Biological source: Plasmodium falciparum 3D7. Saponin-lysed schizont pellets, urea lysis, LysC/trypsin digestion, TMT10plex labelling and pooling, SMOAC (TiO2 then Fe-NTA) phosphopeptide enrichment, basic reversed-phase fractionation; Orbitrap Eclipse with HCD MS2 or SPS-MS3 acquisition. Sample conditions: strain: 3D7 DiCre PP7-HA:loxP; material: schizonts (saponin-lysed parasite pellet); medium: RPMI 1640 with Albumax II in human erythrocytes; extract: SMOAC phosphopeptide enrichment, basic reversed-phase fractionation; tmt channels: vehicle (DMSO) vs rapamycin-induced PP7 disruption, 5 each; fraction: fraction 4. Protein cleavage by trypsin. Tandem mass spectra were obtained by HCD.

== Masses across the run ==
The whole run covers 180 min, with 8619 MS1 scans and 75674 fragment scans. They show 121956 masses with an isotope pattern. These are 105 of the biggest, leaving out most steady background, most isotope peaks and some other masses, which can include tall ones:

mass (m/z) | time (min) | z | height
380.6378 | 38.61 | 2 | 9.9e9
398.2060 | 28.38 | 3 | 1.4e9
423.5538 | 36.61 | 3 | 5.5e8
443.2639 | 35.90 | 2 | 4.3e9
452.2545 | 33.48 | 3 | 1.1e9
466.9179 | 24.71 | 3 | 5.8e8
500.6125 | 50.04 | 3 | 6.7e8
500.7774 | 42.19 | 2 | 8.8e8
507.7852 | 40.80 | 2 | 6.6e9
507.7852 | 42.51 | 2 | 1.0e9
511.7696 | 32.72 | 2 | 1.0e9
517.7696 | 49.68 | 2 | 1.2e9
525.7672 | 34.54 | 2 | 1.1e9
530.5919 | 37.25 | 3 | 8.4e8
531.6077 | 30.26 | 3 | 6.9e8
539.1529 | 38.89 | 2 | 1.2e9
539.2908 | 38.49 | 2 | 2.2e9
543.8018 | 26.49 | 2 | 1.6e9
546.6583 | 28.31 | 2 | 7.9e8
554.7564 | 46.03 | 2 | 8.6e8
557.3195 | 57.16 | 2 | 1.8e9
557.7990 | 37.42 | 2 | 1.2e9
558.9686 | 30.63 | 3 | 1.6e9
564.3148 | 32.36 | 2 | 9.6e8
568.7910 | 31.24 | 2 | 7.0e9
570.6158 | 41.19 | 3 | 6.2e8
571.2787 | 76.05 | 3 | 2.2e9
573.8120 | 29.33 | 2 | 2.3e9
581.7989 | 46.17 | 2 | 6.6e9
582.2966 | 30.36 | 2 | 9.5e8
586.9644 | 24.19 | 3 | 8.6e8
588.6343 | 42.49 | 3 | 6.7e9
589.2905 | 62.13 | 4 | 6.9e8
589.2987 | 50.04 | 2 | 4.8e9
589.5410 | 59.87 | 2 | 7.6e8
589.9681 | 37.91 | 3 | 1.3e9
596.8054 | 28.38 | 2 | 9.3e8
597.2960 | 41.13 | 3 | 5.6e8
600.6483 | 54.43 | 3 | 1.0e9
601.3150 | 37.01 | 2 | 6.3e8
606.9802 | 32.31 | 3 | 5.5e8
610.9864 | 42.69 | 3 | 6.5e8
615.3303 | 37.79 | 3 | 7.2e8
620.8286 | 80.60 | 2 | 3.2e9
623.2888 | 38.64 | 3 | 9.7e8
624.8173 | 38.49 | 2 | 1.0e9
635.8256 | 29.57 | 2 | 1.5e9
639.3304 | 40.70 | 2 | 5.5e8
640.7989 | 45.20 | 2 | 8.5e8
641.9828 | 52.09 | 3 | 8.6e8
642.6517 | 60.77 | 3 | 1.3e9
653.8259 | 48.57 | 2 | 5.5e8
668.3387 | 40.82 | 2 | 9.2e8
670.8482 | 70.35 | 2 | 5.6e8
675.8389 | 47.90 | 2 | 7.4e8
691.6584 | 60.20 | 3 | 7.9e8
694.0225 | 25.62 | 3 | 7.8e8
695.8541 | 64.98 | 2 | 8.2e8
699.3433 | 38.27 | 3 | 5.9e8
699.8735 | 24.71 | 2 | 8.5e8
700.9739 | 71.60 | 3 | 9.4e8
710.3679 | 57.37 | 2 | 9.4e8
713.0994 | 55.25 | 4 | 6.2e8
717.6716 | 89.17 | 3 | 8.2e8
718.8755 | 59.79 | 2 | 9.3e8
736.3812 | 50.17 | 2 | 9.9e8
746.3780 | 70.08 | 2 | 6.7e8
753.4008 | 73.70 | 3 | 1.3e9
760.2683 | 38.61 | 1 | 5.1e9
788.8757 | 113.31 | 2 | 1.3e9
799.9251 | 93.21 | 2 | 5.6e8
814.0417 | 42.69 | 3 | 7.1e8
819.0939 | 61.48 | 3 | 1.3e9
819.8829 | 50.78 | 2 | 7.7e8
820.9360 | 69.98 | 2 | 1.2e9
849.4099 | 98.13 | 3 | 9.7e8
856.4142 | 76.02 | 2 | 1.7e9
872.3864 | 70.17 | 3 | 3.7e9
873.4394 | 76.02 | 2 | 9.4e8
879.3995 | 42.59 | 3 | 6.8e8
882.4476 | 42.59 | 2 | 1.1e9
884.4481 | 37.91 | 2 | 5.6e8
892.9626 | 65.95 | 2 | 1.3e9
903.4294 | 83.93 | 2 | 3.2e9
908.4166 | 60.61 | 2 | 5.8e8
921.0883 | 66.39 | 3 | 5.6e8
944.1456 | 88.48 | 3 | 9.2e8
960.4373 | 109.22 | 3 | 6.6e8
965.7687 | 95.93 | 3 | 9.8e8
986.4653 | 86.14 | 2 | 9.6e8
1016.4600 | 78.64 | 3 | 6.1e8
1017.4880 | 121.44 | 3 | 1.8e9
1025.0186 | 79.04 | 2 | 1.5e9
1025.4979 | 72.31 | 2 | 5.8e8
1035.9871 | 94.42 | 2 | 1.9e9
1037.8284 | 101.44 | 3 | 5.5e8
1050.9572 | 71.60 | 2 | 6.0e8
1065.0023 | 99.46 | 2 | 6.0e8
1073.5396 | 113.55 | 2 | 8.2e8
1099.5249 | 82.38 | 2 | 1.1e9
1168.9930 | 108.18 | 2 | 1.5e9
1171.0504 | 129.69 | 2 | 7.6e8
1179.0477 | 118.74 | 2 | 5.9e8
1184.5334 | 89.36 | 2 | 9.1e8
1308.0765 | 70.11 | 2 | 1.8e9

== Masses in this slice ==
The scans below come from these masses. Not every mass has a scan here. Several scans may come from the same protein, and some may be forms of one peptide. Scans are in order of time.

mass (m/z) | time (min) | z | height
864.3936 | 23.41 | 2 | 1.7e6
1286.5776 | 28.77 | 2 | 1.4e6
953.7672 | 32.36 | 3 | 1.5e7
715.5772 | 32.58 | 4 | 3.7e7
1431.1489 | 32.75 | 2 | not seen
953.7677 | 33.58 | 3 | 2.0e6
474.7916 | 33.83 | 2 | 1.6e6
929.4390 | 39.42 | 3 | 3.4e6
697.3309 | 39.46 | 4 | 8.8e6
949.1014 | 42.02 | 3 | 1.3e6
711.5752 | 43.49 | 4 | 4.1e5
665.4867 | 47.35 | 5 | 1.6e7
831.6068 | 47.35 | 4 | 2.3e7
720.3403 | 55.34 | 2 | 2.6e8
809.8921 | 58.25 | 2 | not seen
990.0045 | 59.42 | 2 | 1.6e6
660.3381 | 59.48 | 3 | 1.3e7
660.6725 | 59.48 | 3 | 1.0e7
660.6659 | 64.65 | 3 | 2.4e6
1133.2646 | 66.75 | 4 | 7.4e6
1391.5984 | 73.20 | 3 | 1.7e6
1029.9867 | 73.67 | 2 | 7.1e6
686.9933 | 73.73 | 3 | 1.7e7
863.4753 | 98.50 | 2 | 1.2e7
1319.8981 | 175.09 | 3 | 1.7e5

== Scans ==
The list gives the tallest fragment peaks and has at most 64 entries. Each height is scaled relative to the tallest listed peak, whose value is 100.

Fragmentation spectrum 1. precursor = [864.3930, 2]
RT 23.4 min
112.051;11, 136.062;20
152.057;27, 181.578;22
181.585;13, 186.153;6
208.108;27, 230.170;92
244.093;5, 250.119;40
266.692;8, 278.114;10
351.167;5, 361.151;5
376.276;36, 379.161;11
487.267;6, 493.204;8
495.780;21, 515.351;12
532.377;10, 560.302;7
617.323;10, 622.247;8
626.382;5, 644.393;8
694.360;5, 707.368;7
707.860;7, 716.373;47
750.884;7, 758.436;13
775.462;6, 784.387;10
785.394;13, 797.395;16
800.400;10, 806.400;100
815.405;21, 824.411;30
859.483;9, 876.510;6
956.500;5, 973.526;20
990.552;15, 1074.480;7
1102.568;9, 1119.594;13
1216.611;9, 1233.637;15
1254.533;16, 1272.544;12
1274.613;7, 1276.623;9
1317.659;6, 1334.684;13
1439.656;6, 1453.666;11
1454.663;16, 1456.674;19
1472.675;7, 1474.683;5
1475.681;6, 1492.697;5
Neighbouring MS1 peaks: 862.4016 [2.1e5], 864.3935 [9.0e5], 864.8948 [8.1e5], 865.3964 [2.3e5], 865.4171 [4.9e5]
Candidate: [+42.0106]-SS[+79.9663]PTNENTNERK[+229.1629], probability 98%
Peak annotations: cleaved tag (230.170), y1 (376.276), y6-NH3^2 (487.267), y6^2 (495.780), y2-NH3 (515.351), y2 (532.377), y7^2 (560.302), y8^2 (617.323), y3-NH3 (644.393), y10-H2O^2 (707.368), y10-NH3^2 (707.860), y10^2 (716.373), y11-H3PO4^2 (750.884), y4-NH3 (758.436), y4 (775.462), prec-H3PO4^2 (815.405), y5-NH3 (859.483), y5 (876.510), y6-NH3 (973.526), y6 (990.552), y7-NH3 (1102.568), y7 (1119.594), y8-NH3 (1216.611), y8 (1233.637), b11-H3PO4 (1254.533), y9-NH3 (1317.659), y9 (1334.684)

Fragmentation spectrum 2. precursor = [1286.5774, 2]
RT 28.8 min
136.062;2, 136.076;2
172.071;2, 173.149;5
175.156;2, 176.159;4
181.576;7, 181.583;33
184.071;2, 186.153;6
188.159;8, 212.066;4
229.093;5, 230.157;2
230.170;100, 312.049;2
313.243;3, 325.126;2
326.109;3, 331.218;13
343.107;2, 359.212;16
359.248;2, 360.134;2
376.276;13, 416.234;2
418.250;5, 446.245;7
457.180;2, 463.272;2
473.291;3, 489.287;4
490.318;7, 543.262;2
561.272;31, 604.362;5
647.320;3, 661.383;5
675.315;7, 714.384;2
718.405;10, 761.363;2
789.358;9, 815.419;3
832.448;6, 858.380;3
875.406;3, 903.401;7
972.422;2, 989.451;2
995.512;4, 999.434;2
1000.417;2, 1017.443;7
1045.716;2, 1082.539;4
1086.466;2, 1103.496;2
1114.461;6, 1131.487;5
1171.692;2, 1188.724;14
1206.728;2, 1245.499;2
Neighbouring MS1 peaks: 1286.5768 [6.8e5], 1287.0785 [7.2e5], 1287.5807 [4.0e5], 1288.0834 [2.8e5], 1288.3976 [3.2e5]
Candidate: [+229.1629]-ESDNNNNNMNNSYNGGNNK[+229.1629], probability 99%
Peak annotations: immonium Y (136.076), internal-NG (172.071), internal-NN (229.093), cleaved tag (230.170), a1 (331.218), b1 (359.212), y1-NH3 (359.248), internal-NNM (360.134), y1 (376.276), a2 (418.250), b2 (446.245), internal-NNNN (457.180), y2-NH3 (473.291), y2 (490.318), b3-H2O (543.262), b3 (561.272), y3 (604.362), a4 (647.320), y4 (661.383), b4 (675.315), y5 (718.405), a5 (761.363), b5 (789.358), y6-NH3 (815.419), y6 (832.448), a6 (875.406), b6 (903.401), a7 (989.451), y7 (995.512), b7-H2O (999.434), b7-NH3 (1000.417), b7 (1017.443), y8 (1082.539), a8 (1103.496), b8-NH3 (1114.461), b8 (1131.487), b9-NH3 (1245.499)

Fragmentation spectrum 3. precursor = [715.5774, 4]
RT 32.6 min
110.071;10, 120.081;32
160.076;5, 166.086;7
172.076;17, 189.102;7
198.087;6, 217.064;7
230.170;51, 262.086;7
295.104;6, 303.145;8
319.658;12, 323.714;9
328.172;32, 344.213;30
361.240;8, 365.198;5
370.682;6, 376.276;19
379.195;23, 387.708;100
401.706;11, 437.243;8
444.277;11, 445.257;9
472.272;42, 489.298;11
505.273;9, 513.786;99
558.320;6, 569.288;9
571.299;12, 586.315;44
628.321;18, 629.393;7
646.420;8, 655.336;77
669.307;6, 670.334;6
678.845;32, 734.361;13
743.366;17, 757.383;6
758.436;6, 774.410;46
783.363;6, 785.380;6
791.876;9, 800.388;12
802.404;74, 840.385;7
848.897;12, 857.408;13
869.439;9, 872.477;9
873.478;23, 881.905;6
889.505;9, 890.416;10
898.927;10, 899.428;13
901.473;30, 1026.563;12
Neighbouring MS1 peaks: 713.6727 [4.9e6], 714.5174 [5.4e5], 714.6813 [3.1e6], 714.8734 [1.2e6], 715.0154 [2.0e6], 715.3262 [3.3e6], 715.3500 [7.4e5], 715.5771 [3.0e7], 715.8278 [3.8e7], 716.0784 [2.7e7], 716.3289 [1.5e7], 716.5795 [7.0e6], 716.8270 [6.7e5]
Candidate: [+229.1629]-NQNS[+79.9663]FVM[+15.9949]NNETNDHNENRK[+229.1629], probability 99%
Peak annotations: immonium H (110.071), immonium F (120.081), cleaved tag (230.170), internal-M[+15.9949]N (262.086), y3^2 (323.714), b1 (344.213), y1 (376.276), a2 (444.277), y5^2 (445.257), b2 (472.272), y6-NH3^2 (505.273), y6^2 (513.786), a3 (558.320), b3-NH3 (569.288), y7^2 (571.299), b3 (586.315), y8^2 (628.321), y3-NH3 (629.393), y3 (646.420), b4-H3PO4 (655.336), y9-NH3^2 (670.334), y9^2 (678.845), y10-H2O^2 (734.361), y10^2 (743.366), y4-NH3 (758.436), y11-NH3^2 (791.876), y11^2 (800.388), b5-H3PO4 (802.404), y12-NH3^2 (848.897), y12^2 (857.408), y5-NH3 (872.477), y5 (889.505), b6-H3PO4 (901.473), y6 (1026.563)

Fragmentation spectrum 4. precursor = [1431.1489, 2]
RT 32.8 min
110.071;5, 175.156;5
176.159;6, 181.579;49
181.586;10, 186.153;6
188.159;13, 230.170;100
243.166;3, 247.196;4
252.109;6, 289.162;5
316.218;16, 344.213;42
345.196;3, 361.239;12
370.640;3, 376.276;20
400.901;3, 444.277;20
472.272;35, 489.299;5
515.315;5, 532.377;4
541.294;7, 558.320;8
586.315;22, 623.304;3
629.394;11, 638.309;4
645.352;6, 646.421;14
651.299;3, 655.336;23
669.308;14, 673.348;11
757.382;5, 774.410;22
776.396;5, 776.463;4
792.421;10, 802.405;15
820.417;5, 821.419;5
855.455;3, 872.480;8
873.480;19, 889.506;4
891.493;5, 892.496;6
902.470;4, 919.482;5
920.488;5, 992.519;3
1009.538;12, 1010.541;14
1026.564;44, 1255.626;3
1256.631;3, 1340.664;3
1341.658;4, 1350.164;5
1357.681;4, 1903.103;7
Candidate: [+229.1629]-NQNSFVM[+15.9949]NNET[+79.9663]NDHNENRK[+229.1629] isolated at M+2, probability 98%
Peak annotations: immonium H (110.071), cleaved tag (230.170), internal-HN (252.109), a1 (316.218), b1 (344.213), y1 (376.276), a2 (444.277), b2 (472.272), y2 (532.377), a3 (558.320), b3 (586.315), y3-NH3 (629.394), a4 (645.352), y3 (646.421), b4-H2O (655.336), b4 (673.348), a5 (792.421), b5-H2O (802.405), b5 (820.417), b5 isotope (821.419), y5-NH3 (872.480), y5-NH3 isotope (873.480), y5 (889.506), a6 (891.493), a6 isotope (892.496), b6 (919.482), b6 isotope (920.488), y6-NH3 (1009.538), y6-NH3 isotope (1010.541), y6 (1026.564), y8 (1255.626), y8 isotope (1256.631)

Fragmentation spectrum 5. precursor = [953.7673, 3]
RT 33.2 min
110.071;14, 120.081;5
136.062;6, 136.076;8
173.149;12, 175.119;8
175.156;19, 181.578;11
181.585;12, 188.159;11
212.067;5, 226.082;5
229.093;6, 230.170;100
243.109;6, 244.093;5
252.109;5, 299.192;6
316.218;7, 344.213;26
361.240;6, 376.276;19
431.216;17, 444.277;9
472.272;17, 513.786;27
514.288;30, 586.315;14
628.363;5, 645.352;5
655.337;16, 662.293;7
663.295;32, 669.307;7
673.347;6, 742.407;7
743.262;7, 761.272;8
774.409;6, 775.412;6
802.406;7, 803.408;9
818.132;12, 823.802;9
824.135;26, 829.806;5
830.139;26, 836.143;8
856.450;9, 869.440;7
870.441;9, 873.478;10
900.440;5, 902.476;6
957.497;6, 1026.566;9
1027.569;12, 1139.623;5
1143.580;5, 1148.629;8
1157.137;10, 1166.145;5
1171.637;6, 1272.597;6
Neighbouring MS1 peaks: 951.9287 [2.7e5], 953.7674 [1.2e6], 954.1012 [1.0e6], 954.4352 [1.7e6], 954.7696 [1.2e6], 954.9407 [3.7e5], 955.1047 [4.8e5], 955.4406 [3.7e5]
Same neutral mass as scan 3, at another charge. A modification may sit on another residue here, which would move the fragments between the two sites. Recurring here: that scan's b1, b2, b3, y1, y6 and y6^2.
Candidate: [+229.1629]-NQNSFVM[+15.9949]NNET[+79.9663]NDHNENRK[+229.1629], probability 60% / [+229.1629]-NQNS[+79.9663]FVM[+15.9949]NNETNDHNENRK[+229.1629], probability 30%
These differ only in where the modification sits.
Peak annotations under the best match: immonium H (110.071), immonium F (120.081), cleaved tag (230.170), a1 (316.218), b1 (344.213), y1 (376.276), a2 (444.277), b2 (472.272), y6^2 (513.786), y6^2 isotope (514.288), b3 (586.315), a4 (645.352), b4-H2O (655.337), b4 (673.347), b5-H2O (802.406), y6 (1026.566)

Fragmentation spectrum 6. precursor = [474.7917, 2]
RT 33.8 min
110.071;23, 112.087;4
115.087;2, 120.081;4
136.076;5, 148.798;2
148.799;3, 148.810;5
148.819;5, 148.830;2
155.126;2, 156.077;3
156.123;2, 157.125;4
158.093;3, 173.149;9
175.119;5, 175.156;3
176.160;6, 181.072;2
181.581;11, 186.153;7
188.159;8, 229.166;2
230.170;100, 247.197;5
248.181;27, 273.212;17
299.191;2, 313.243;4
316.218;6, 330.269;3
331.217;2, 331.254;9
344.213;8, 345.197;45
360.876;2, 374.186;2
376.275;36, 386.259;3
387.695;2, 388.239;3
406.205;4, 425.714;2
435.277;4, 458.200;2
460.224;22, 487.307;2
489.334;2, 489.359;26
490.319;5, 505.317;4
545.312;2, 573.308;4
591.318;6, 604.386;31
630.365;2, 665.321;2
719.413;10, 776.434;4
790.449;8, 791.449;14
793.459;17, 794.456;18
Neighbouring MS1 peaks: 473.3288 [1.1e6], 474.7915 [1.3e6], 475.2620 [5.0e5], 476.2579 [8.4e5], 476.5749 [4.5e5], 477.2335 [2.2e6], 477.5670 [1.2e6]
Candidate: unidentified

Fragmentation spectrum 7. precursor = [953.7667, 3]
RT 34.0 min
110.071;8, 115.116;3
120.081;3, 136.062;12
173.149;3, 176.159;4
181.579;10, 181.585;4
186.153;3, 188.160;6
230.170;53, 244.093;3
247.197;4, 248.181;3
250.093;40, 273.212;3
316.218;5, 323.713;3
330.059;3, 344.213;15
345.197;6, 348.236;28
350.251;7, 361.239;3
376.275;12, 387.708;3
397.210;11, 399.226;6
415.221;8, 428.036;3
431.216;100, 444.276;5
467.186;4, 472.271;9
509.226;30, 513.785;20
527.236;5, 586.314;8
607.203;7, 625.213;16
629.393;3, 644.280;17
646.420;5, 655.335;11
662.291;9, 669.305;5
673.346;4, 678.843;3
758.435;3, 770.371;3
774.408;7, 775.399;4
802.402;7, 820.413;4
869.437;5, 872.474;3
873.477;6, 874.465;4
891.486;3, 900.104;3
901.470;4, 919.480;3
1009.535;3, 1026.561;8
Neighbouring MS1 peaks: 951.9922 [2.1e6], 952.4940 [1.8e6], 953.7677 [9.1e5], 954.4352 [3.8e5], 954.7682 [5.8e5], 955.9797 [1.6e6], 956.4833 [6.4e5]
Same neutral mass as scan 3, at another charge. A modification may sit on another residue here, which would move the fragments between the two sites. Recurring here: scan 3's b1, b2, b3, y1, y3, y3^2, y6 and y6^2.
Candidate: [+229.1629]-NQNSFVM[+15.9949]NNET[+79.9663]NDHNENRK[+229.1629], probability 90% / [+229.1629]-NQNS[+79.9663]FVM[+15.9949]NNETNDHNENRK[+229.1629], probability 10%
These differ only in where the modification sits.
Peak annotations under the best match: immonium H (110.071), immonium F (120.081), cleaved tag (230.170), a1 (316.218), y3^2 (323.713), b1 (344.213), y1 (376.275), a2 (444.276), b2 (472.271), y6^2 (513.785), b3 (586.314), y3-NH3 (629.393), y3 (646.420), b4-H2O (655.335), b4 (673.346), y4-NH3 (758.435), b5-H2O (802.402), b5 (820.413), y5-NH3 (872.474), a6 (891.486), b6-H2O (901.470), b6 (919.480), y6-NH3 (1009.535), y6 (1026.561)

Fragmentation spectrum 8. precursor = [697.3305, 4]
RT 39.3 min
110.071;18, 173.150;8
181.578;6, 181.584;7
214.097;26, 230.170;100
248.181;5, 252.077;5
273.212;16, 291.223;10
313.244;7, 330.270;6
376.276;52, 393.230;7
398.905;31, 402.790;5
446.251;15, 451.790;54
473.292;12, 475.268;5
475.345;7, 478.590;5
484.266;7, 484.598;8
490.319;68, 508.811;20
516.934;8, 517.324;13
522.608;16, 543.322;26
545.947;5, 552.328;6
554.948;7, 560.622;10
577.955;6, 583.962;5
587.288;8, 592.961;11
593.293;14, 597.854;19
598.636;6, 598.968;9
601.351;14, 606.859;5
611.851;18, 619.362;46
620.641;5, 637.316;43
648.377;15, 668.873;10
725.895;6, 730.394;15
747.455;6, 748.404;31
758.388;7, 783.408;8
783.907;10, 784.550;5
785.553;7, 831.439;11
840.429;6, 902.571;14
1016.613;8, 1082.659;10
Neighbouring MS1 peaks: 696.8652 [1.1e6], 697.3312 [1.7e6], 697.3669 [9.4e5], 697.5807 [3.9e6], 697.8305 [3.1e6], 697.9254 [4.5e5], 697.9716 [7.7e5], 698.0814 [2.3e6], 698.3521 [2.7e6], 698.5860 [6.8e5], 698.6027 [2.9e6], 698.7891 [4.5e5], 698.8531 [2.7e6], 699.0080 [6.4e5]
Candidate: [+229.1629]-SK[+229.1629]LDNS[+79.9663]HNNDNNM[+15.9949]EENK[+229.1629], probability 99%
Peak annotations: immonium H (110.071), cleaved tag (230.170), y1 (376.276), b4^2 (451.790), y2-NH3 (473.292), y2 (490.319), b5^2 (508.811), b6-H3PO4^2 (543.322), y3-H2O (601.351), b7-H3PO4^2 (611.851), y3 (619.362), b8-H3PO4^2 (668.873), b9-H3PO4^2 (725.895), y4-H2O (730.394), y4 (748.404), b10-H3PO4^2 (783.408), b10-H3PO4^2 isotope (783.907), y5-CH4SO (831.439), b11-H3PO4^2 (840.429), b4 (902.571), b5 (1016.613)

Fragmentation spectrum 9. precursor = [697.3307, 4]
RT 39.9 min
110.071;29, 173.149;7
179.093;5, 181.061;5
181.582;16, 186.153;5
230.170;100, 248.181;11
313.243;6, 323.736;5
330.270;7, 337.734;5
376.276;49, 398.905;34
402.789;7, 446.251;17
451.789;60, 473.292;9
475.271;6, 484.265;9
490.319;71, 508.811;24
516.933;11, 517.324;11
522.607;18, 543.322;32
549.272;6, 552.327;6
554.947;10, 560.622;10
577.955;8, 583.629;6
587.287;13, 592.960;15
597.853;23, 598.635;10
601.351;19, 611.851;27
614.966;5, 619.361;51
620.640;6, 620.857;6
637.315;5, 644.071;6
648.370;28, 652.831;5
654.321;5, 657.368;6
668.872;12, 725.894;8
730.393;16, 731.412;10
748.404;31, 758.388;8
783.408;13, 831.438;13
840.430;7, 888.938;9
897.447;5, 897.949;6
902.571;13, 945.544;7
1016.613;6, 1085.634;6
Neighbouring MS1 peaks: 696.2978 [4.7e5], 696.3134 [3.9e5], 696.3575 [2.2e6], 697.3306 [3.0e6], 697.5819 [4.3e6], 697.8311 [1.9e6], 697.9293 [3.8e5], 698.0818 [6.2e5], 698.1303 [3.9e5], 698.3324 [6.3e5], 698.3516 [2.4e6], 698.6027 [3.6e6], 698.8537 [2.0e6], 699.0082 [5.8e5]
Same precursor as scan 8. The peaks in common include scan 8's b4, b4^2, b5, b5^2, y1, y2, y3 and y4.
Candidate: [+229.1629]-SK[+229.1629]LDNS[+79.9663]HNNDNNM[+15.9949]EENK[+229.1629], probability 99%
Peak annotations: immonium H (110.071), cleaved tag (230.170), b2^2 (337.734), y1 (376.276), b4^2 (451.789), y2-NH3 (473.292), y2 (490.319), b5^2 (508.811), b6-H3PO4^2 (543.322), y3-H2O (601.351), b7-H3PO4^2 (611.851), y3 (619.361), b8-H3PO4^2 (668.872), b9-H3PO4^2 (725.894), y4-H2O (730.393), y4 (748.404), b10-H3PO4^2 (783.408), y5-CH4SO (831.438), b11-H3PO4^2 (840.430), b12-H3PO4^2 (897.447), b12-H3PO4^2 isotope (897.949), b4 (902.571), b5 (1016.613), b6-H3PO4 (1085.634)

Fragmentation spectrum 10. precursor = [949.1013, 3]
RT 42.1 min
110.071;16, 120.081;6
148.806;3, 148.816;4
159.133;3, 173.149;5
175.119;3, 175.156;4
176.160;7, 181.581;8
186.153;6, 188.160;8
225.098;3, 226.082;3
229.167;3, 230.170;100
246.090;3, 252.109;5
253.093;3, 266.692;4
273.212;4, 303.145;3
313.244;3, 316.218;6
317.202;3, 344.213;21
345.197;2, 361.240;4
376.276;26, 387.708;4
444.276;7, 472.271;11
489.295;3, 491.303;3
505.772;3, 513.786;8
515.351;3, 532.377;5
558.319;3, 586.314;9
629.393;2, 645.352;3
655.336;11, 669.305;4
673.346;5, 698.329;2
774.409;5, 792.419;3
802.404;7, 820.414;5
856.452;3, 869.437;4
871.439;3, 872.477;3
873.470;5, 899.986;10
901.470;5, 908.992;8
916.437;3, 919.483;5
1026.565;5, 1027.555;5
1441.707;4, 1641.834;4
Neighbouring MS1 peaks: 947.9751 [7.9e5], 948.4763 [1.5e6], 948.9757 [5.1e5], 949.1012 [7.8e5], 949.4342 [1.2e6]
Candidate: [+229.1629]-NQNSFVMNNET[+79.9663]NDHNENRK[+229.1629] isolated at M+2, probability 65% / [+229.1629]-NQNSFVMNNET[+79.9663]N[+0.9840]DHNENRK[+229.1629] isolated at M+1, probability 15% / [+229.1629]-NQNSFVMN[+0.9840]NET[+79.9663]NDHNENRK[+229.1629] isolated at M+1, probability 10% / [+229.1629]-NQNSFVMNN[+0.9840]ET[+79.9663]NDHNENRK[+229.1629] isolated at M+1, probability 5%
The extra dalton could be deamidation or an isotope peak.
Peak annotations under the best match: immonium H (110.071), immonium F (120.081), cleaved tag (230.170), y2^2 (266.692), a1 (316.218), b1 (344.213), y1 (376.276), a2 (444.276), b2 (472.271), y6^2 (513.786), y2-NH3 (515.351), y2 (532.377), a3 (558.319), b3 (586.314), y3-NH3 (629.393), a4 (645.352), b4-H2O (655.336), b4 (673.346), a5 (792.419), b5-H2O (802.404), b5 (820.414), y5-NH3 (872.477), b6-H2O (901.470), b6 (919.483), y6 (1026.565)

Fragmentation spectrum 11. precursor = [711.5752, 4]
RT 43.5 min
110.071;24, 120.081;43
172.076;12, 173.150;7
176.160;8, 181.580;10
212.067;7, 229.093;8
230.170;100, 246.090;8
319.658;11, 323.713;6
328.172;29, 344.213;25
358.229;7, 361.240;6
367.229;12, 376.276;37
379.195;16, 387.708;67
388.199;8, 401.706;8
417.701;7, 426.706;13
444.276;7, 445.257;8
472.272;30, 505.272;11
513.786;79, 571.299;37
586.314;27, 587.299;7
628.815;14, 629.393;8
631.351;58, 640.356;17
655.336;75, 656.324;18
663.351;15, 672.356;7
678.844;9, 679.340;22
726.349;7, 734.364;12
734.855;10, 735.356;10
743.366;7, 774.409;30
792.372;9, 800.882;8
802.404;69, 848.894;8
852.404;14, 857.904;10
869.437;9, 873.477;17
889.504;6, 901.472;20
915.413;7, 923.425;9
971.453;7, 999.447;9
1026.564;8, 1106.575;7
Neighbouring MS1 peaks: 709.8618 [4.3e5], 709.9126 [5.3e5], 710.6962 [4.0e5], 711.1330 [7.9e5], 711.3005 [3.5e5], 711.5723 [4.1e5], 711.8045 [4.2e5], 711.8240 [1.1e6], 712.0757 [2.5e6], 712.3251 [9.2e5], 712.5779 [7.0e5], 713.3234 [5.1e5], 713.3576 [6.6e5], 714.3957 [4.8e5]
Compared with scan 7, this peptide measures about 16.01 Da lighter. Shared peaks include that scan's b1, b2, b3, y1, y3^2, y6 and y6^2.
Candidate: [+229.1629]-NQNS[+79.9663]FVMNNETNDHNENRK[+229.1629], probability 99%
Peak annotations: immonium H (110.071), immonium F (120.081), internal-NN (229.093), cleaved tag (230.170), internal-MN (246.090), y3^2 (323.713), b1 (344.213), y1 (376.276), a2 (444.276), y5^2 (445.257), b2 (472.272), y6-NH3^2 (505.272), y6^2 (513.786), y7^2 (571.299), b3 (586.314), y3-NH3 (629.393), b4-H3PO4 (655.336), y9^2 (678.844), y10-H2O^2 (734.364), y10-NH3^2 (734.855), y10-NH3^2 isotope (735.356), y10^2 (743.366), b5-H3PO4 (802.404), y12-NH3^2 (848.894), y5 (889.504), b6-H3PO4 (901.472), a6 (971.453), b6 (999.447), y6 (1026.564)

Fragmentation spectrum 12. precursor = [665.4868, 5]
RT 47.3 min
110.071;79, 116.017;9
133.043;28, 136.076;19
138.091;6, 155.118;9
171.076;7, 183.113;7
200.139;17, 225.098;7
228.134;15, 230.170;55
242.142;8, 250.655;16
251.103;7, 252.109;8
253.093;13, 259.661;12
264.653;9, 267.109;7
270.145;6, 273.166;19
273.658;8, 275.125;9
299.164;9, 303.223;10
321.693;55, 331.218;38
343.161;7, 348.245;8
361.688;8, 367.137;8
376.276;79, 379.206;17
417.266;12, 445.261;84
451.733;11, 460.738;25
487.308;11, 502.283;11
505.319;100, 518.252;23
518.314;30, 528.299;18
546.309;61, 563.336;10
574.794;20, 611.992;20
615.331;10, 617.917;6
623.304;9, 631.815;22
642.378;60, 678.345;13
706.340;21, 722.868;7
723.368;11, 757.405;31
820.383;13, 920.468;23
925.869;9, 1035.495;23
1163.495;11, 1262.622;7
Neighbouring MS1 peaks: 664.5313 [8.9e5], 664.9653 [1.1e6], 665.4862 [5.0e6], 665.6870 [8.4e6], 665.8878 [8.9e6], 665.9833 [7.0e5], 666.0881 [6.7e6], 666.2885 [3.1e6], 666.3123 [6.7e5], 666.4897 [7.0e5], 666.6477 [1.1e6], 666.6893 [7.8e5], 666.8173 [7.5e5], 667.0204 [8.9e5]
Candidate: [+229.1629]-TNTC[+57.0215]NNNDHHNDDS[+79.9663]INLDYDHEK[+229.1629], probability 99%
Peak annotations: immonium H (110.071), immonium C(cam) (133.043), immonium Y (136.076), internal-IN-CO (200.139), internal-DH-CO (225.098), internal-IN (228.134), cleaved tag (230.170), internal-HN (252.109), internal-DH (253.093), internal-HE (267.109), internal-HH (275.125), a1 (303.223), y3^2 (321.693), b1 (331.218), internal-NLD (343.161), internal-NDH (367.137), y1 (376.276), y4^2 (379.206), a2 (417.266), b2 (445.261), y5-H2O^2 (451.733), y5^2 (460.738), y2-H2O (487.308), y2 (505.319), y6^2 (518.252), a3 (518.314), b3-H2O (528.299), b3 (546.309), y7^2 (574.794), y8-NH3^2 (623.304), y8^2 (631.815), y3 (642.378), a4 (678.345), b4 (706.340), y10-H3PO4^2 (722.868), y10-H3PO4^2 isotope (723.368), y4 (757.405), b5 (820.383), y5 (920.468), b14-H3PO4^2 (925.869), y6 (1035.495), b8 (1163.495), y8 (1262.622)

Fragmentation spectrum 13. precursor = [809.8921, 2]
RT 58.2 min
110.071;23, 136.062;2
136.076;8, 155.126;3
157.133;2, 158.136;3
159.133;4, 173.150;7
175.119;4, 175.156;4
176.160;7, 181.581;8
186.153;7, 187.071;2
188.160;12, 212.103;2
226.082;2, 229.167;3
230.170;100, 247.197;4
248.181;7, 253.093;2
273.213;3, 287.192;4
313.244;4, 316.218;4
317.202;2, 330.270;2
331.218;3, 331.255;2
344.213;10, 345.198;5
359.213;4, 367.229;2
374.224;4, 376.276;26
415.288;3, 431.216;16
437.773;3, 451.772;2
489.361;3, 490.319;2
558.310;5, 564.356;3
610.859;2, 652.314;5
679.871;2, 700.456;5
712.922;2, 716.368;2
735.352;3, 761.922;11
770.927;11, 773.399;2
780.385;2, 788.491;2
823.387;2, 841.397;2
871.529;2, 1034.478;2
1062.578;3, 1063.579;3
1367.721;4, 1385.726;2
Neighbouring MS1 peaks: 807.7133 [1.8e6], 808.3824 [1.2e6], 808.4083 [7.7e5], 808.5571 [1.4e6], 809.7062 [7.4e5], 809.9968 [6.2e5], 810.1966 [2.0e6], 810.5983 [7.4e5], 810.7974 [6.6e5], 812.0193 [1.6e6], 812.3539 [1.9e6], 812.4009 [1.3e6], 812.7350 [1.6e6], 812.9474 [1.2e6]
Candidate: no reliable match

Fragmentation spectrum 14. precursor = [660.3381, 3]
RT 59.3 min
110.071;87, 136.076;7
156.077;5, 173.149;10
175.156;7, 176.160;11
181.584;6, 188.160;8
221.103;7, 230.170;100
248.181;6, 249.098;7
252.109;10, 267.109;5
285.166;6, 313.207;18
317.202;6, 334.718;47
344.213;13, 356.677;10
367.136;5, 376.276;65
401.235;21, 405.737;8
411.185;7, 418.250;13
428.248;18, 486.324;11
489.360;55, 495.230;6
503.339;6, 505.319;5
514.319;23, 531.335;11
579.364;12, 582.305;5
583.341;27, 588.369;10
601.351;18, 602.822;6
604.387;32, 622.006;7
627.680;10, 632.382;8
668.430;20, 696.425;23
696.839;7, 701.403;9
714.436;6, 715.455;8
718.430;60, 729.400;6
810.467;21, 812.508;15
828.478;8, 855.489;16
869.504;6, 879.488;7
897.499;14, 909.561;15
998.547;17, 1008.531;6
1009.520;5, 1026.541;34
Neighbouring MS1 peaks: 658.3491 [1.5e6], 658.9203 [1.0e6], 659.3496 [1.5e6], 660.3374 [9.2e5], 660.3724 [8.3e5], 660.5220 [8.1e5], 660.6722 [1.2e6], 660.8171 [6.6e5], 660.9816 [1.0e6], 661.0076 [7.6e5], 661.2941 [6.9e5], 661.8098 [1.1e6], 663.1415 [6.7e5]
Candidate: [+229.1629]-NGLSINS[+79.9663]EHNDLK[+229.1629], probability 95%
Peak annotations: immonium H (110.071), cleaved tag (230.170), internal-EH-H2O (249.098), internal-HN (252.109), internal-EH (267.109), b1 (344.213), internal-HND (367.136), y1 (376.276), b2 (401.235), y5^2 (428.248), a3 (486.324), y2 (489.360), b3 (514.319), b9-H3PO4^2 (582.305), b4-H2O (583.341), b4 (601.351), y3 (604.387), prec-H3PO4^3 (627.680), b5-H2O (696.425), b11-H3PO4^2 (696.839), y4-NH3 (701.403), b5 (714.436), y4 (718.430), b6-H2O (810.467), b6 (828.478), y5 (855.489), b7-H3PO4 (897.499), b8-H3PO4 (1026.541)

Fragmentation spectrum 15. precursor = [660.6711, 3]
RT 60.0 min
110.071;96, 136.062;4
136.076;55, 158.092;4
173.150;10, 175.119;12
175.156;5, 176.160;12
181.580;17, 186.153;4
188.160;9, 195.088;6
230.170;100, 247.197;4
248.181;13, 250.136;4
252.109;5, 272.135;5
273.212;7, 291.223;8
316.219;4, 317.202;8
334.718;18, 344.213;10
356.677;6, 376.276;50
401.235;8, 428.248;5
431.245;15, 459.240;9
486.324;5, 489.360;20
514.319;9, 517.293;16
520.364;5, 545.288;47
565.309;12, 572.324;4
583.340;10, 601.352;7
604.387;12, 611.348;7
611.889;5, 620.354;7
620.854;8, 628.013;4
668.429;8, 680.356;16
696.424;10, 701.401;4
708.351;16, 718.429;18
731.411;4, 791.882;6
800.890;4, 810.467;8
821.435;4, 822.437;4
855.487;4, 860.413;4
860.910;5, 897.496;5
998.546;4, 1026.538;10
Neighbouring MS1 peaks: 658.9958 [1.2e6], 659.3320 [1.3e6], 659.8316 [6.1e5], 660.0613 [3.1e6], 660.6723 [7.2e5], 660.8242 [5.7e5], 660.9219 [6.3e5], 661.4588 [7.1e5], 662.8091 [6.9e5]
Candidate: [+229.1629]-NGLS[+79.9663]INSEHNDLK[+229.1629] isolated at M+1, probability 75% / [+229.1629]-NGLSINS[+79.9663]EHNDLK[+229.1629] isolated at M+1, probability 25%
These differ only in where the modification sits.
Peak annotations under the best match: immonium H (110.071), cleaved tag (230.170), a1 (316.219), b1 (344.213), y1 (376.276), b2 (401.235), y5^2 (428.248), a3 (486.324), y2 (489.360), b3 (514.319), b4-H3PO4 (583.340), y3 (604.387), b5-H3PO4 (696.424), y4-NH3 (701.401), y4 (718.429), b6-H3PO4 (810.467), y5 (855.487), b7-H3PO4 (897.496), b8-H3PO4 (1026.538)

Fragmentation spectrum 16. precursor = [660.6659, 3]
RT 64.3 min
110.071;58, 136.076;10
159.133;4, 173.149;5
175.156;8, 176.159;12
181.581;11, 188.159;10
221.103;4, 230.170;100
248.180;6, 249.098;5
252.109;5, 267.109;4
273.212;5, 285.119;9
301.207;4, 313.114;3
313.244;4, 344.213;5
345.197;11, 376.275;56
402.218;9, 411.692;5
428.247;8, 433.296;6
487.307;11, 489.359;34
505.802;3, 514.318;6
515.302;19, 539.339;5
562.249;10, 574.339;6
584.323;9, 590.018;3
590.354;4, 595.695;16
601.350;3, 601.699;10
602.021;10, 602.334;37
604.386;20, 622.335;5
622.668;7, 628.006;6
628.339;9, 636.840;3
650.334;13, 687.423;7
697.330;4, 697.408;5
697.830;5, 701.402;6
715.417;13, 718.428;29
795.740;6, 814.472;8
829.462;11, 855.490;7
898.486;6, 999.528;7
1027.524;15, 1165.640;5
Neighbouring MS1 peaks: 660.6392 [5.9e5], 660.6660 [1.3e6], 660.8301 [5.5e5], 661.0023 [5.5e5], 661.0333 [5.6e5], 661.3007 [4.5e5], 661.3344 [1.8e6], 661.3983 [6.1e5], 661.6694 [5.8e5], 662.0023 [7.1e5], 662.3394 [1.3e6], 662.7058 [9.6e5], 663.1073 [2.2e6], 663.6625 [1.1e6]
Relative to scan 14, the neutral mass is about 0.98 Da heavier. Recurring here: that scan's y1, y2, y3, y4, y5 and y5^2. Shifted by that mass: that scan's b1 to 345.197, b2 to 402.218, b3 to 515.302, b4 to 602.334, b5 to 715.417.
Candidate: [+229.1629]-N[+0.9840]GLSINS[+79.9663]EHNDLK[+229.1629], probability 90%
Peak annotations: immonium H (110.071), cleaved tag (230.170), internal-EH-H2O (249.098), internal-HN (252.109), internal-EH (267.109), b1 (345.197), y1 (376.275), b2 (402.218), y5^2 (428.247), a3 (487.307), y2 (489.359), b3 (515.302), a4 (574.339), b4-H2O (584.323), b4 (602.334), y3 (604.386), prec-H3PO4^3 (628.006), prec-H3PO4^3 isotope (628.339), a5 (687.423), b11-H3PO4^2 (697.330), b5-H2O (697.408), b11-H3PO4^2 isotope (697.830), y4-NH3 (701.402), b5 (715.417), y4 (718.428), b6 (829.462), y5 (855.490), b7-H3PO4 (898.486), b8-H3PO4 (1027.524)

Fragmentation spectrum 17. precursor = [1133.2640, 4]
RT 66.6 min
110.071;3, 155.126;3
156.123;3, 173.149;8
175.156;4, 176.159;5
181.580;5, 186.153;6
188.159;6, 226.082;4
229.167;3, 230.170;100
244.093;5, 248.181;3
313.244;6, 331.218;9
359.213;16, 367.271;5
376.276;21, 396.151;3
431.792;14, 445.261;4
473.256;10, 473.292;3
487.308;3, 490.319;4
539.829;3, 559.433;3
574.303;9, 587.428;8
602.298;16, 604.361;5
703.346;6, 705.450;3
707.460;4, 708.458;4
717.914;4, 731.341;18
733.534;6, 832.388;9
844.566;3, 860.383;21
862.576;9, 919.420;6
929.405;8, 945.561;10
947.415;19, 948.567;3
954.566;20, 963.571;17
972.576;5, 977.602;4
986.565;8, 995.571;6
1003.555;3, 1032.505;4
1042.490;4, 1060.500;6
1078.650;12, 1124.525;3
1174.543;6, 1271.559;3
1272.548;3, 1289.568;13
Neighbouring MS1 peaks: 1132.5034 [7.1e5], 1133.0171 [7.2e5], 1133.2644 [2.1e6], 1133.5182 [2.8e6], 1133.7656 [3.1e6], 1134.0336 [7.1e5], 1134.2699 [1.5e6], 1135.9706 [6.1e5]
Candidate: [+229.1629]-ENEEESLNDQNENK[+229.1629]DEET[+79.9663]S[+79.9663]QDENITDEK[+229.1629]K[+229.1629], probability 99%
Peak annotations: internal-NE-H2O (226.082), cleaved tag (230.170), internal-NE (244.093), a1 (331.218), b1 (359.213), y2^2 (367.271), y1 (376.276), y3^2 (431.792), a2 (445.261), b2 (473.256), internal-K[+229.1629]D (473.292), internal-EK[+229.1629] (487.308), y5^2 (539.829), a3 (574.303), b3 (602.298), a4 (703.346), y8^2 (717.914), b4 (731.341), y2 (733.534), a5 (832.388), y3-H2O (844.566), b5 (860.383), y3 (862.576), a6 (919.420), b6-H2O (929.405), b6 (947.415), y4 (977.602), a7 (1032.505), b7-H2O (1042.490), b7 (1060.500), y5 (1078.650), b8 (1174.543), b9-H2O (1271.559), b9-NH3 (1272.548), b9 (1289.568)

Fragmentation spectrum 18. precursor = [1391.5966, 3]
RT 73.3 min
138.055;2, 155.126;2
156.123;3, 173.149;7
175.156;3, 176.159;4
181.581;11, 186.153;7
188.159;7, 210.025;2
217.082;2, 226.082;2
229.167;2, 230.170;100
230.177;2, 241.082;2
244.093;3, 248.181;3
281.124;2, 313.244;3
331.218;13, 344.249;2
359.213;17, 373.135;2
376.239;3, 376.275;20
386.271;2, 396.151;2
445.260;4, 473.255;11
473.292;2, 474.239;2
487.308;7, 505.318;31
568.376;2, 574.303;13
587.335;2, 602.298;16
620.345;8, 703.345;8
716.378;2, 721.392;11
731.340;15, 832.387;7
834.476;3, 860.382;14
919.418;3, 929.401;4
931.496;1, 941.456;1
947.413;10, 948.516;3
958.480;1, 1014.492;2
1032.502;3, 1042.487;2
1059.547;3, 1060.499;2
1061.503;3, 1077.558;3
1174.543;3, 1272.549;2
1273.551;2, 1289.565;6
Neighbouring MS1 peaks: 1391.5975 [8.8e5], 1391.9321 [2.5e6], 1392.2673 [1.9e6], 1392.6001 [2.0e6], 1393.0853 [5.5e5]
Against scan 17, this peptide measures about 357.26 Da lighter. The peaks in common include that scan's b3, b4, b5, b6, b7, b8, b9 and y1. Shifted by that mass: that scan's y3 to 505.318 (y2 here), y4 to 620.345 (y3 here), y5 to 721.392 (y4 here).
Candidate: [+229.1629]-ENEEESLNDQNENK[+229.1629]DEET[+79.9663]S[+79.9663]QDENITDEK[+229.1629], probability 99%
Peak annotations: internal-ES (217.082), internal-NE-H2O (226.082), cleaved tag (230.170), internal-NE (244.093), a1 (331.218), b1 (359.213), internal-NEE (373.135), y1 (376.275), a2 (445.260), b2 (473.255), internal-K[+229.1629]D (473.292), y2-H2O (487.308), y2 (505.318), a3 (574.303), internal-NK[+229.1629]D (587.335), b3 (602.298), y3 (620.345), a4 (703.345), internal-ENK[+229.1629]D (716.378), y4 (721.392), b4 (731.340), a5 (832.387), y5 (834.476), b5 (860.382), a6 (919.418), b6-H2O (929.401), y6-NH3 (931.496), b6 (947.413), y6 (948.516), a7 (1032.502), b7-H2O (1042.487), y7-H2O (1059.547), b7 (1060.499), b7 isotope (1061.503), y7 (1077.558), b8 (1174.543), b9-NH3 (1272.549), b9-NH3 isotope (1273.551), b9 (1289.565)

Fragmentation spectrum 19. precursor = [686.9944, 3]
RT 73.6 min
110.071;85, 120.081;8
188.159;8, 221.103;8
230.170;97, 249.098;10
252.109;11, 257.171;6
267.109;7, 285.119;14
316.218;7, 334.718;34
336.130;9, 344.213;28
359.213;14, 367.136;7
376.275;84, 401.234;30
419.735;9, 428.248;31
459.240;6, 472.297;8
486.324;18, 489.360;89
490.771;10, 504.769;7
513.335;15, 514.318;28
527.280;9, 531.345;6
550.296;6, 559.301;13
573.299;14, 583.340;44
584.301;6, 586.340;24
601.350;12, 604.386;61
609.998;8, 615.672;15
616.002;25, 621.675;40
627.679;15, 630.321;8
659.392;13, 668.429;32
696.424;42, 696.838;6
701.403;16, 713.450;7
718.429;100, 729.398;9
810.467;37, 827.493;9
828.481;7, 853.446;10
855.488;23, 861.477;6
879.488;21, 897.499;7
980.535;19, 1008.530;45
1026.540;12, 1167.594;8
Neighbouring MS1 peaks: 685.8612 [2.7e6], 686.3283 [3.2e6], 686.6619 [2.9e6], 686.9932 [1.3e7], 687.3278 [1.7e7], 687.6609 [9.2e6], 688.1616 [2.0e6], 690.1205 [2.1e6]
Relative to scan 14, the neutral mass is about 79.97 Da heavier. The peaks in common include scan 14's b2, b3, y1, y2, y3, y4, y5 and y5^2.
Candidate: [+229.1629]-NGLS[+79.9663]INS[+79.9663]EHNDLK[+229.1629], probability 99%
Peak annotations: immonium H (110.071), cleaved tag (230.170), internal-EH-H2O (249.098), internal-HN (252.109), internal-EH (267.109), a1 (316.218), b1 (344.213), internal-HND (367.136), y1 (376.275), b2 (401.234), y5-NH3^2 (419.735), y5^2 (428.248), a3 (486.324), y2 (489.360), b3 (514.318), y7-H3PO4^2 (527.280), b4-H3PO4 (583.340), y8-H3PO4^2 (584.301), y3 (604.386), b5-H3PO4 (696.424), y4-NH3 (701.403), y4 (718.429), b6-H3PO4 (810.467), y5 (855.488), y8-H3PO4 (1167.594)

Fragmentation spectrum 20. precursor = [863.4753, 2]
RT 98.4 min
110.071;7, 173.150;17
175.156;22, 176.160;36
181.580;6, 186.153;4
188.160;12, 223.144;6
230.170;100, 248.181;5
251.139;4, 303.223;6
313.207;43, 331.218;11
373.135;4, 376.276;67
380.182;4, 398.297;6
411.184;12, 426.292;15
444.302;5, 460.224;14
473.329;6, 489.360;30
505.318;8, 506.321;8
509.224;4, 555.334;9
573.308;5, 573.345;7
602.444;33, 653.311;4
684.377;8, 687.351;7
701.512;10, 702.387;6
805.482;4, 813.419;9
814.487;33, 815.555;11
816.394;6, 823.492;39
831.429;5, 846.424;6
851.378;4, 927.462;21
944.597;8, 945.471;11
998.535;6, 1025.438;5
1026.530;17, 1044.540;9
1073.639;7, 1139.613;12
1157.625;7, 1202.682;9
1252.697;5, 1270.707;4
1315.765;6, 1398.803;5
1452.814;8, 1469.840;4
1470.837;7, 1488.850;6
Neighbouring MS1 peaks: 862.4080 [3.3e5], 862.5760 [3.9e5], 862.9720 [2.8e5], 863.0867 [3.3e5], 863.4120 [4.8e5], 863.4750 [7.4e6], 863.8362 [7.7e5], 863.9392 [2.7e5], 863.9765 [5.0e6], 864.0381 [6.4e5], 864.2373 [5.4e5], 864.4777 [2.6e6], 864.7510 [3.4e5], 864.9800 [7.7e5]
Candidate: [+229.1629]-T[+79.9663]IEEENVLIK[+229.1629], probability 99%
Peak annotations: cleaved tag (230.170), internal-EEN (373.135), y1 (376.276), b1 (411.184), b2-H3PO4 (426.292), y2 (489.360), b3-H3PO4 (555.334), y3 (602.444), b3 (653.311), b4-H3PO4 (684.377), y4 (701.512), b5-H3PO4 (813.419), prec-H3PO4^2 (814.487), y5 (815.555), b6-H3PO4 (927.462), y6 (944.597), b6 (1025.438), b7-H3PO4 (1026.530), y7 (1073.639), b8-H3PO4 (1139.613), y8 (1202.682), b9-H3PO4 (1252.697), y9 (1315.765)

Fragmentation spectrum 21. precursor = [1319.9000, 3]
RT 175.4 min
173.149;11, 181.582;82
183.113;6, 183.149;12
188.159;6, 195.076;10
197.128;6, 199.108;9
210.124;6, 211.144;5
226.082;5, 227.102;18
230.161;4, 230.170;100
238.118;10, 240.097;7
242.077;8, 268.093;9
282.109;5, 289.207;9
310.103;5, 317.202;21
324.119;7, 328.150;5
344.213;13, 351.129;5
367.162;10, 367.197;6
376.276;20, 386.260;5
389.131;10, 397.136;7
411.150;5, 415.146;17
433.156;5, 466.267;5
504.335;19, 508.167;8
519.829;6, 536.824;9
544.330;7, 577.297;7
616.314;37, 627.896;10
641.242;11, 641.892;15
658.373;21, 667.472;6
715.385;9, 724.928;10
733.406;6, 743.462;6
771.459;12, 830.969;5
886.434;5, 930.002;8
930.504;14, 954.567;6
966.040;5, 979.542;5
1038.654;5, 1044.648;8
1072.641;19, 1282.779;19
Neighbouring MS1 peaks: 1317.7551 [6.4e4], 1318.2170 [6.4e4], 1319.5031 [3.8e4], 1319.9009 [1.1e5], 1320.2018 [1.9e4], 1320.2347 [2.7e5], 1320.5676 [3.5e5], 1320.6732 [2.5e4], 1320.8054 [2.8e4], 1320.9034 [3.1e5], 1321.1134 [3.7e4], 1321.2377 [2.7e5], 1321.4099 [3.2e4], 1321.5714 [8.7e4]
Candidate: [+229.1629]-NLSNLLS[+79.9663]LY[+79.9663]NSSEDEAEEQVNNEY[+79.9663]NDQK[+229.1629], probability 15% / [+229.1629]-NLSNLLS[+79.9663]LYNS[+79.9663]SEDEAEEQVNNEY[+79.9663]NDQK[+229.1629], probability 15% / [+229.1629]-NLSNLLS[+79.9663]LYNSS[+79.9663]EDEAEEQVNNEY[+79.9663]NDQK[+229.1629], probability 15% / [+229.1629]-NLSNLLS[+79.9663]LY[+79.9663]NS[+79.9663]SEDEAEEQVNNEYNDQK[+229.1629], probability 10% / something else, probability 45%
These differ only in where the modification sits.
Peak annotations under the best match: cleaved tag (230.170), b1 (344.213), y1 (376.276), y2 (504.335), b3 (544.330), b4 (658.373), y4 (733.406), a5 (743.462), b5 (771.459)

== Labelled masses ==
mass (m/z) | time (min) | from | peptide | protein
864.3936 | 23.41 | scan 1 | [+42.0106]-SS[+79.9663]PTNENTNERK[+229.1629] | Zinc finger protein, putative (Q8IKE8)
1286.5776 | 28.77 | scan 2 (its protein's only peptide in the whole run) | [+229.1629]-ESDNNNNNMNNSYNGGNNK[+229.1629] | Peptide chain release factor 2 (Q8IC21) (rests on one peptide)
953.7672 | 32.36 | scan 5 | [+229.1629]-NQNSFVM[+15.9949]NNET[+79.9663]NDHNENRK[+229.1629] (site uncertain) | Zinc finger protein, putative (Q8IKE8)
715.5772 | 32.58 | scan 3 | [+229.1629]-NQNS[+79.9663]FVM[+15.9949]NNETNDHNENRK[+229.1629] | Zinc finger protein, putative (Q8IKE8)
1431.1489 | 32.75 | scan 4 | [+229.1629]-NQNSFVM[+15.9949]NNET[+79.9663]NDHNENRK[+229.1629] isolated at M+2 | Zinc finger protein, putative (Q8IKE8)
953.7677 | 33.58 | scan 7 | [+229.1629]-NQNSFVM[+15.9949]NNET[+79.9663]NDHNENRK[+229.1629] (site uncertain) | Zinc finger protein, putative (Q8IKE8)
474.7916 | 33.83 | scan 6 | not assigned | -
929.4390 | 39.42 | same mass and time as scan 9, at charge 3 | [+229.1629]-SK[+229.1629]LDNS[+79.9663]HNNDNNM[+15.9949]EENK[+229.1629] | Zinc finger protein, putative (Q8IKE8)
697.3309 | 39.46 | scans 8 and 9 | [+229.1629]-SK[+229.1629]LDNS[+79.9663]HNNDNNM[+15.9949]EENK[+229.1629] | Zinc finger protein, putative (Q8IKE8)
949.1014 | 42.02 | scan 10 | [+229.1629]-NQNSFVMNNET[+79.9663]NDHNENRK[+229.1629] isolated at M+2 (uncertain) | Zinc finger protein, putative (Q8IKE8)
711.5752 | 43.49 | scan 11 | [+229.1629]-NQNS[+79.9663]FVMNNETNDHNENRK[+229.1629] | Zinc finger protein, putative (Q8IKE8)
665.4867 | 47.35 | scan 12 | [+229.1629]-TNTC[+57.0215]NNNDHHNDDS[+79.9663]INLDYDHEK[+229.1629] | RNA lariat debranching enzyme, putative (A0A5K1K8J0)
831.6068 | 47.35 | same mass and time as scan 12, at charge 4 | [+229.1629]-TNTC[+57.0215]NNNDHHNDDS[+79.9663]INLDYDHEK[+229.1629] | RNA lariat debranching enzyme, putative (A0A5K1K8J0)
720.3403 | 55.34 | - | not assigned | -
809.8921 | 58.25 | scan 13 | not assigned | -
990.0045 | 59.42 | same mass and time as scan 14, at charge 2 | [+229.1629]-NGLSINS[+79.9663]EHNDLK[+229.1629] | Zinc finger protein, putative (Q8IKE8)
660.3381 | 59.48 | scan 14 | [+229.1629]-NGLSINS[+79.9663]EHNDLK[+229.1629] | Zinc finger protein, putative (Q8IKE8)
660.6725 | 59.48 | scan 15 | [+229.1629]-NGLS[+79.9663]INSEHNDLK[+229.1629] isolated at M+1 (site uncertain) | Zinc finger protein, putative (Q8IKE8)
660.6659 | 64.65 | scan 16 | [+229.1629]-N[+0.9840]GLSINS[+79.9663]EHNDLK[+229.1629] | Zinc finger protein, putative (Q8IKE8)
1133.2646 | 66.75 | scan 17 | [+229.1629]-ENEEESLNDQNENK[+229.1629]DEET[+79.9663]S[+79.9663]QDENITDEK[+229.1629]K[+229.1629] | RNA lariat debranching enzyme, putative (A0A5K1K8J0)
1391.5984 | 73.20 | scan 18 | [+229.1629]-ENEEESLNDQNENK[+229.1629]DEET[+79.9663]S[+79.9663]QDENITDEK[+229.1629] | RNA lariat debranching enzyme, putative (A0A5K1K8J0)
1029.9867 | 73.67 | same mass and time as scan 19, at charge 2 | [+229.1629]-NGLS[+79.9663]INS[+79.9663]EHNDLK[+229.1629] | Zinc finger protein, putative (Q8IKE8)
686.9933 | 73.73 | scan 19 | [+229.1629]-NGLS[+79.9663]INS[+79.9663]EHNDLK[+229.1629] | Zinc finger protein, putative (Q8IKE8)
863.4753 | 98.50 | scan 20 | [+229.1629]-T[+79.9663]IEEENVLIK[+229.1629] | Zinc finger protein, putative (Q8IKE8)
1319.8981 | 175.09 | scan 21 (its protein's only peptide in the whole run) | [+229.1629]-NLSNLLS[+79.9663]LY[+79.9663]NSSEDEAEEQVNNEY[+79.9663]NDQK[+229.1629] (only a guess) | Uncharacterized protein (A0A5K1K9A6), if the peptide is right (rests on one peptide)

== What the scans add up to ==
- Scans 1, 3, 4, 5, 7, 8, 9, 10, 11, 14, 15, 16, 19 and 20: 5 peptides of Zinc finger protein, putative (PF3D7_1468900, Q8IKE8). These scans cover residues 2-13, 17-26, 196-212 and 569-600 of its 813 residues.
- Scans 12, 17 and 18: 3 peptides of RNA lariat debranching enzyme, putative (PF3D7_1340600, A0A5K1K8J0). These scans cover residues 312-334 and 414-442 of its 575 residues.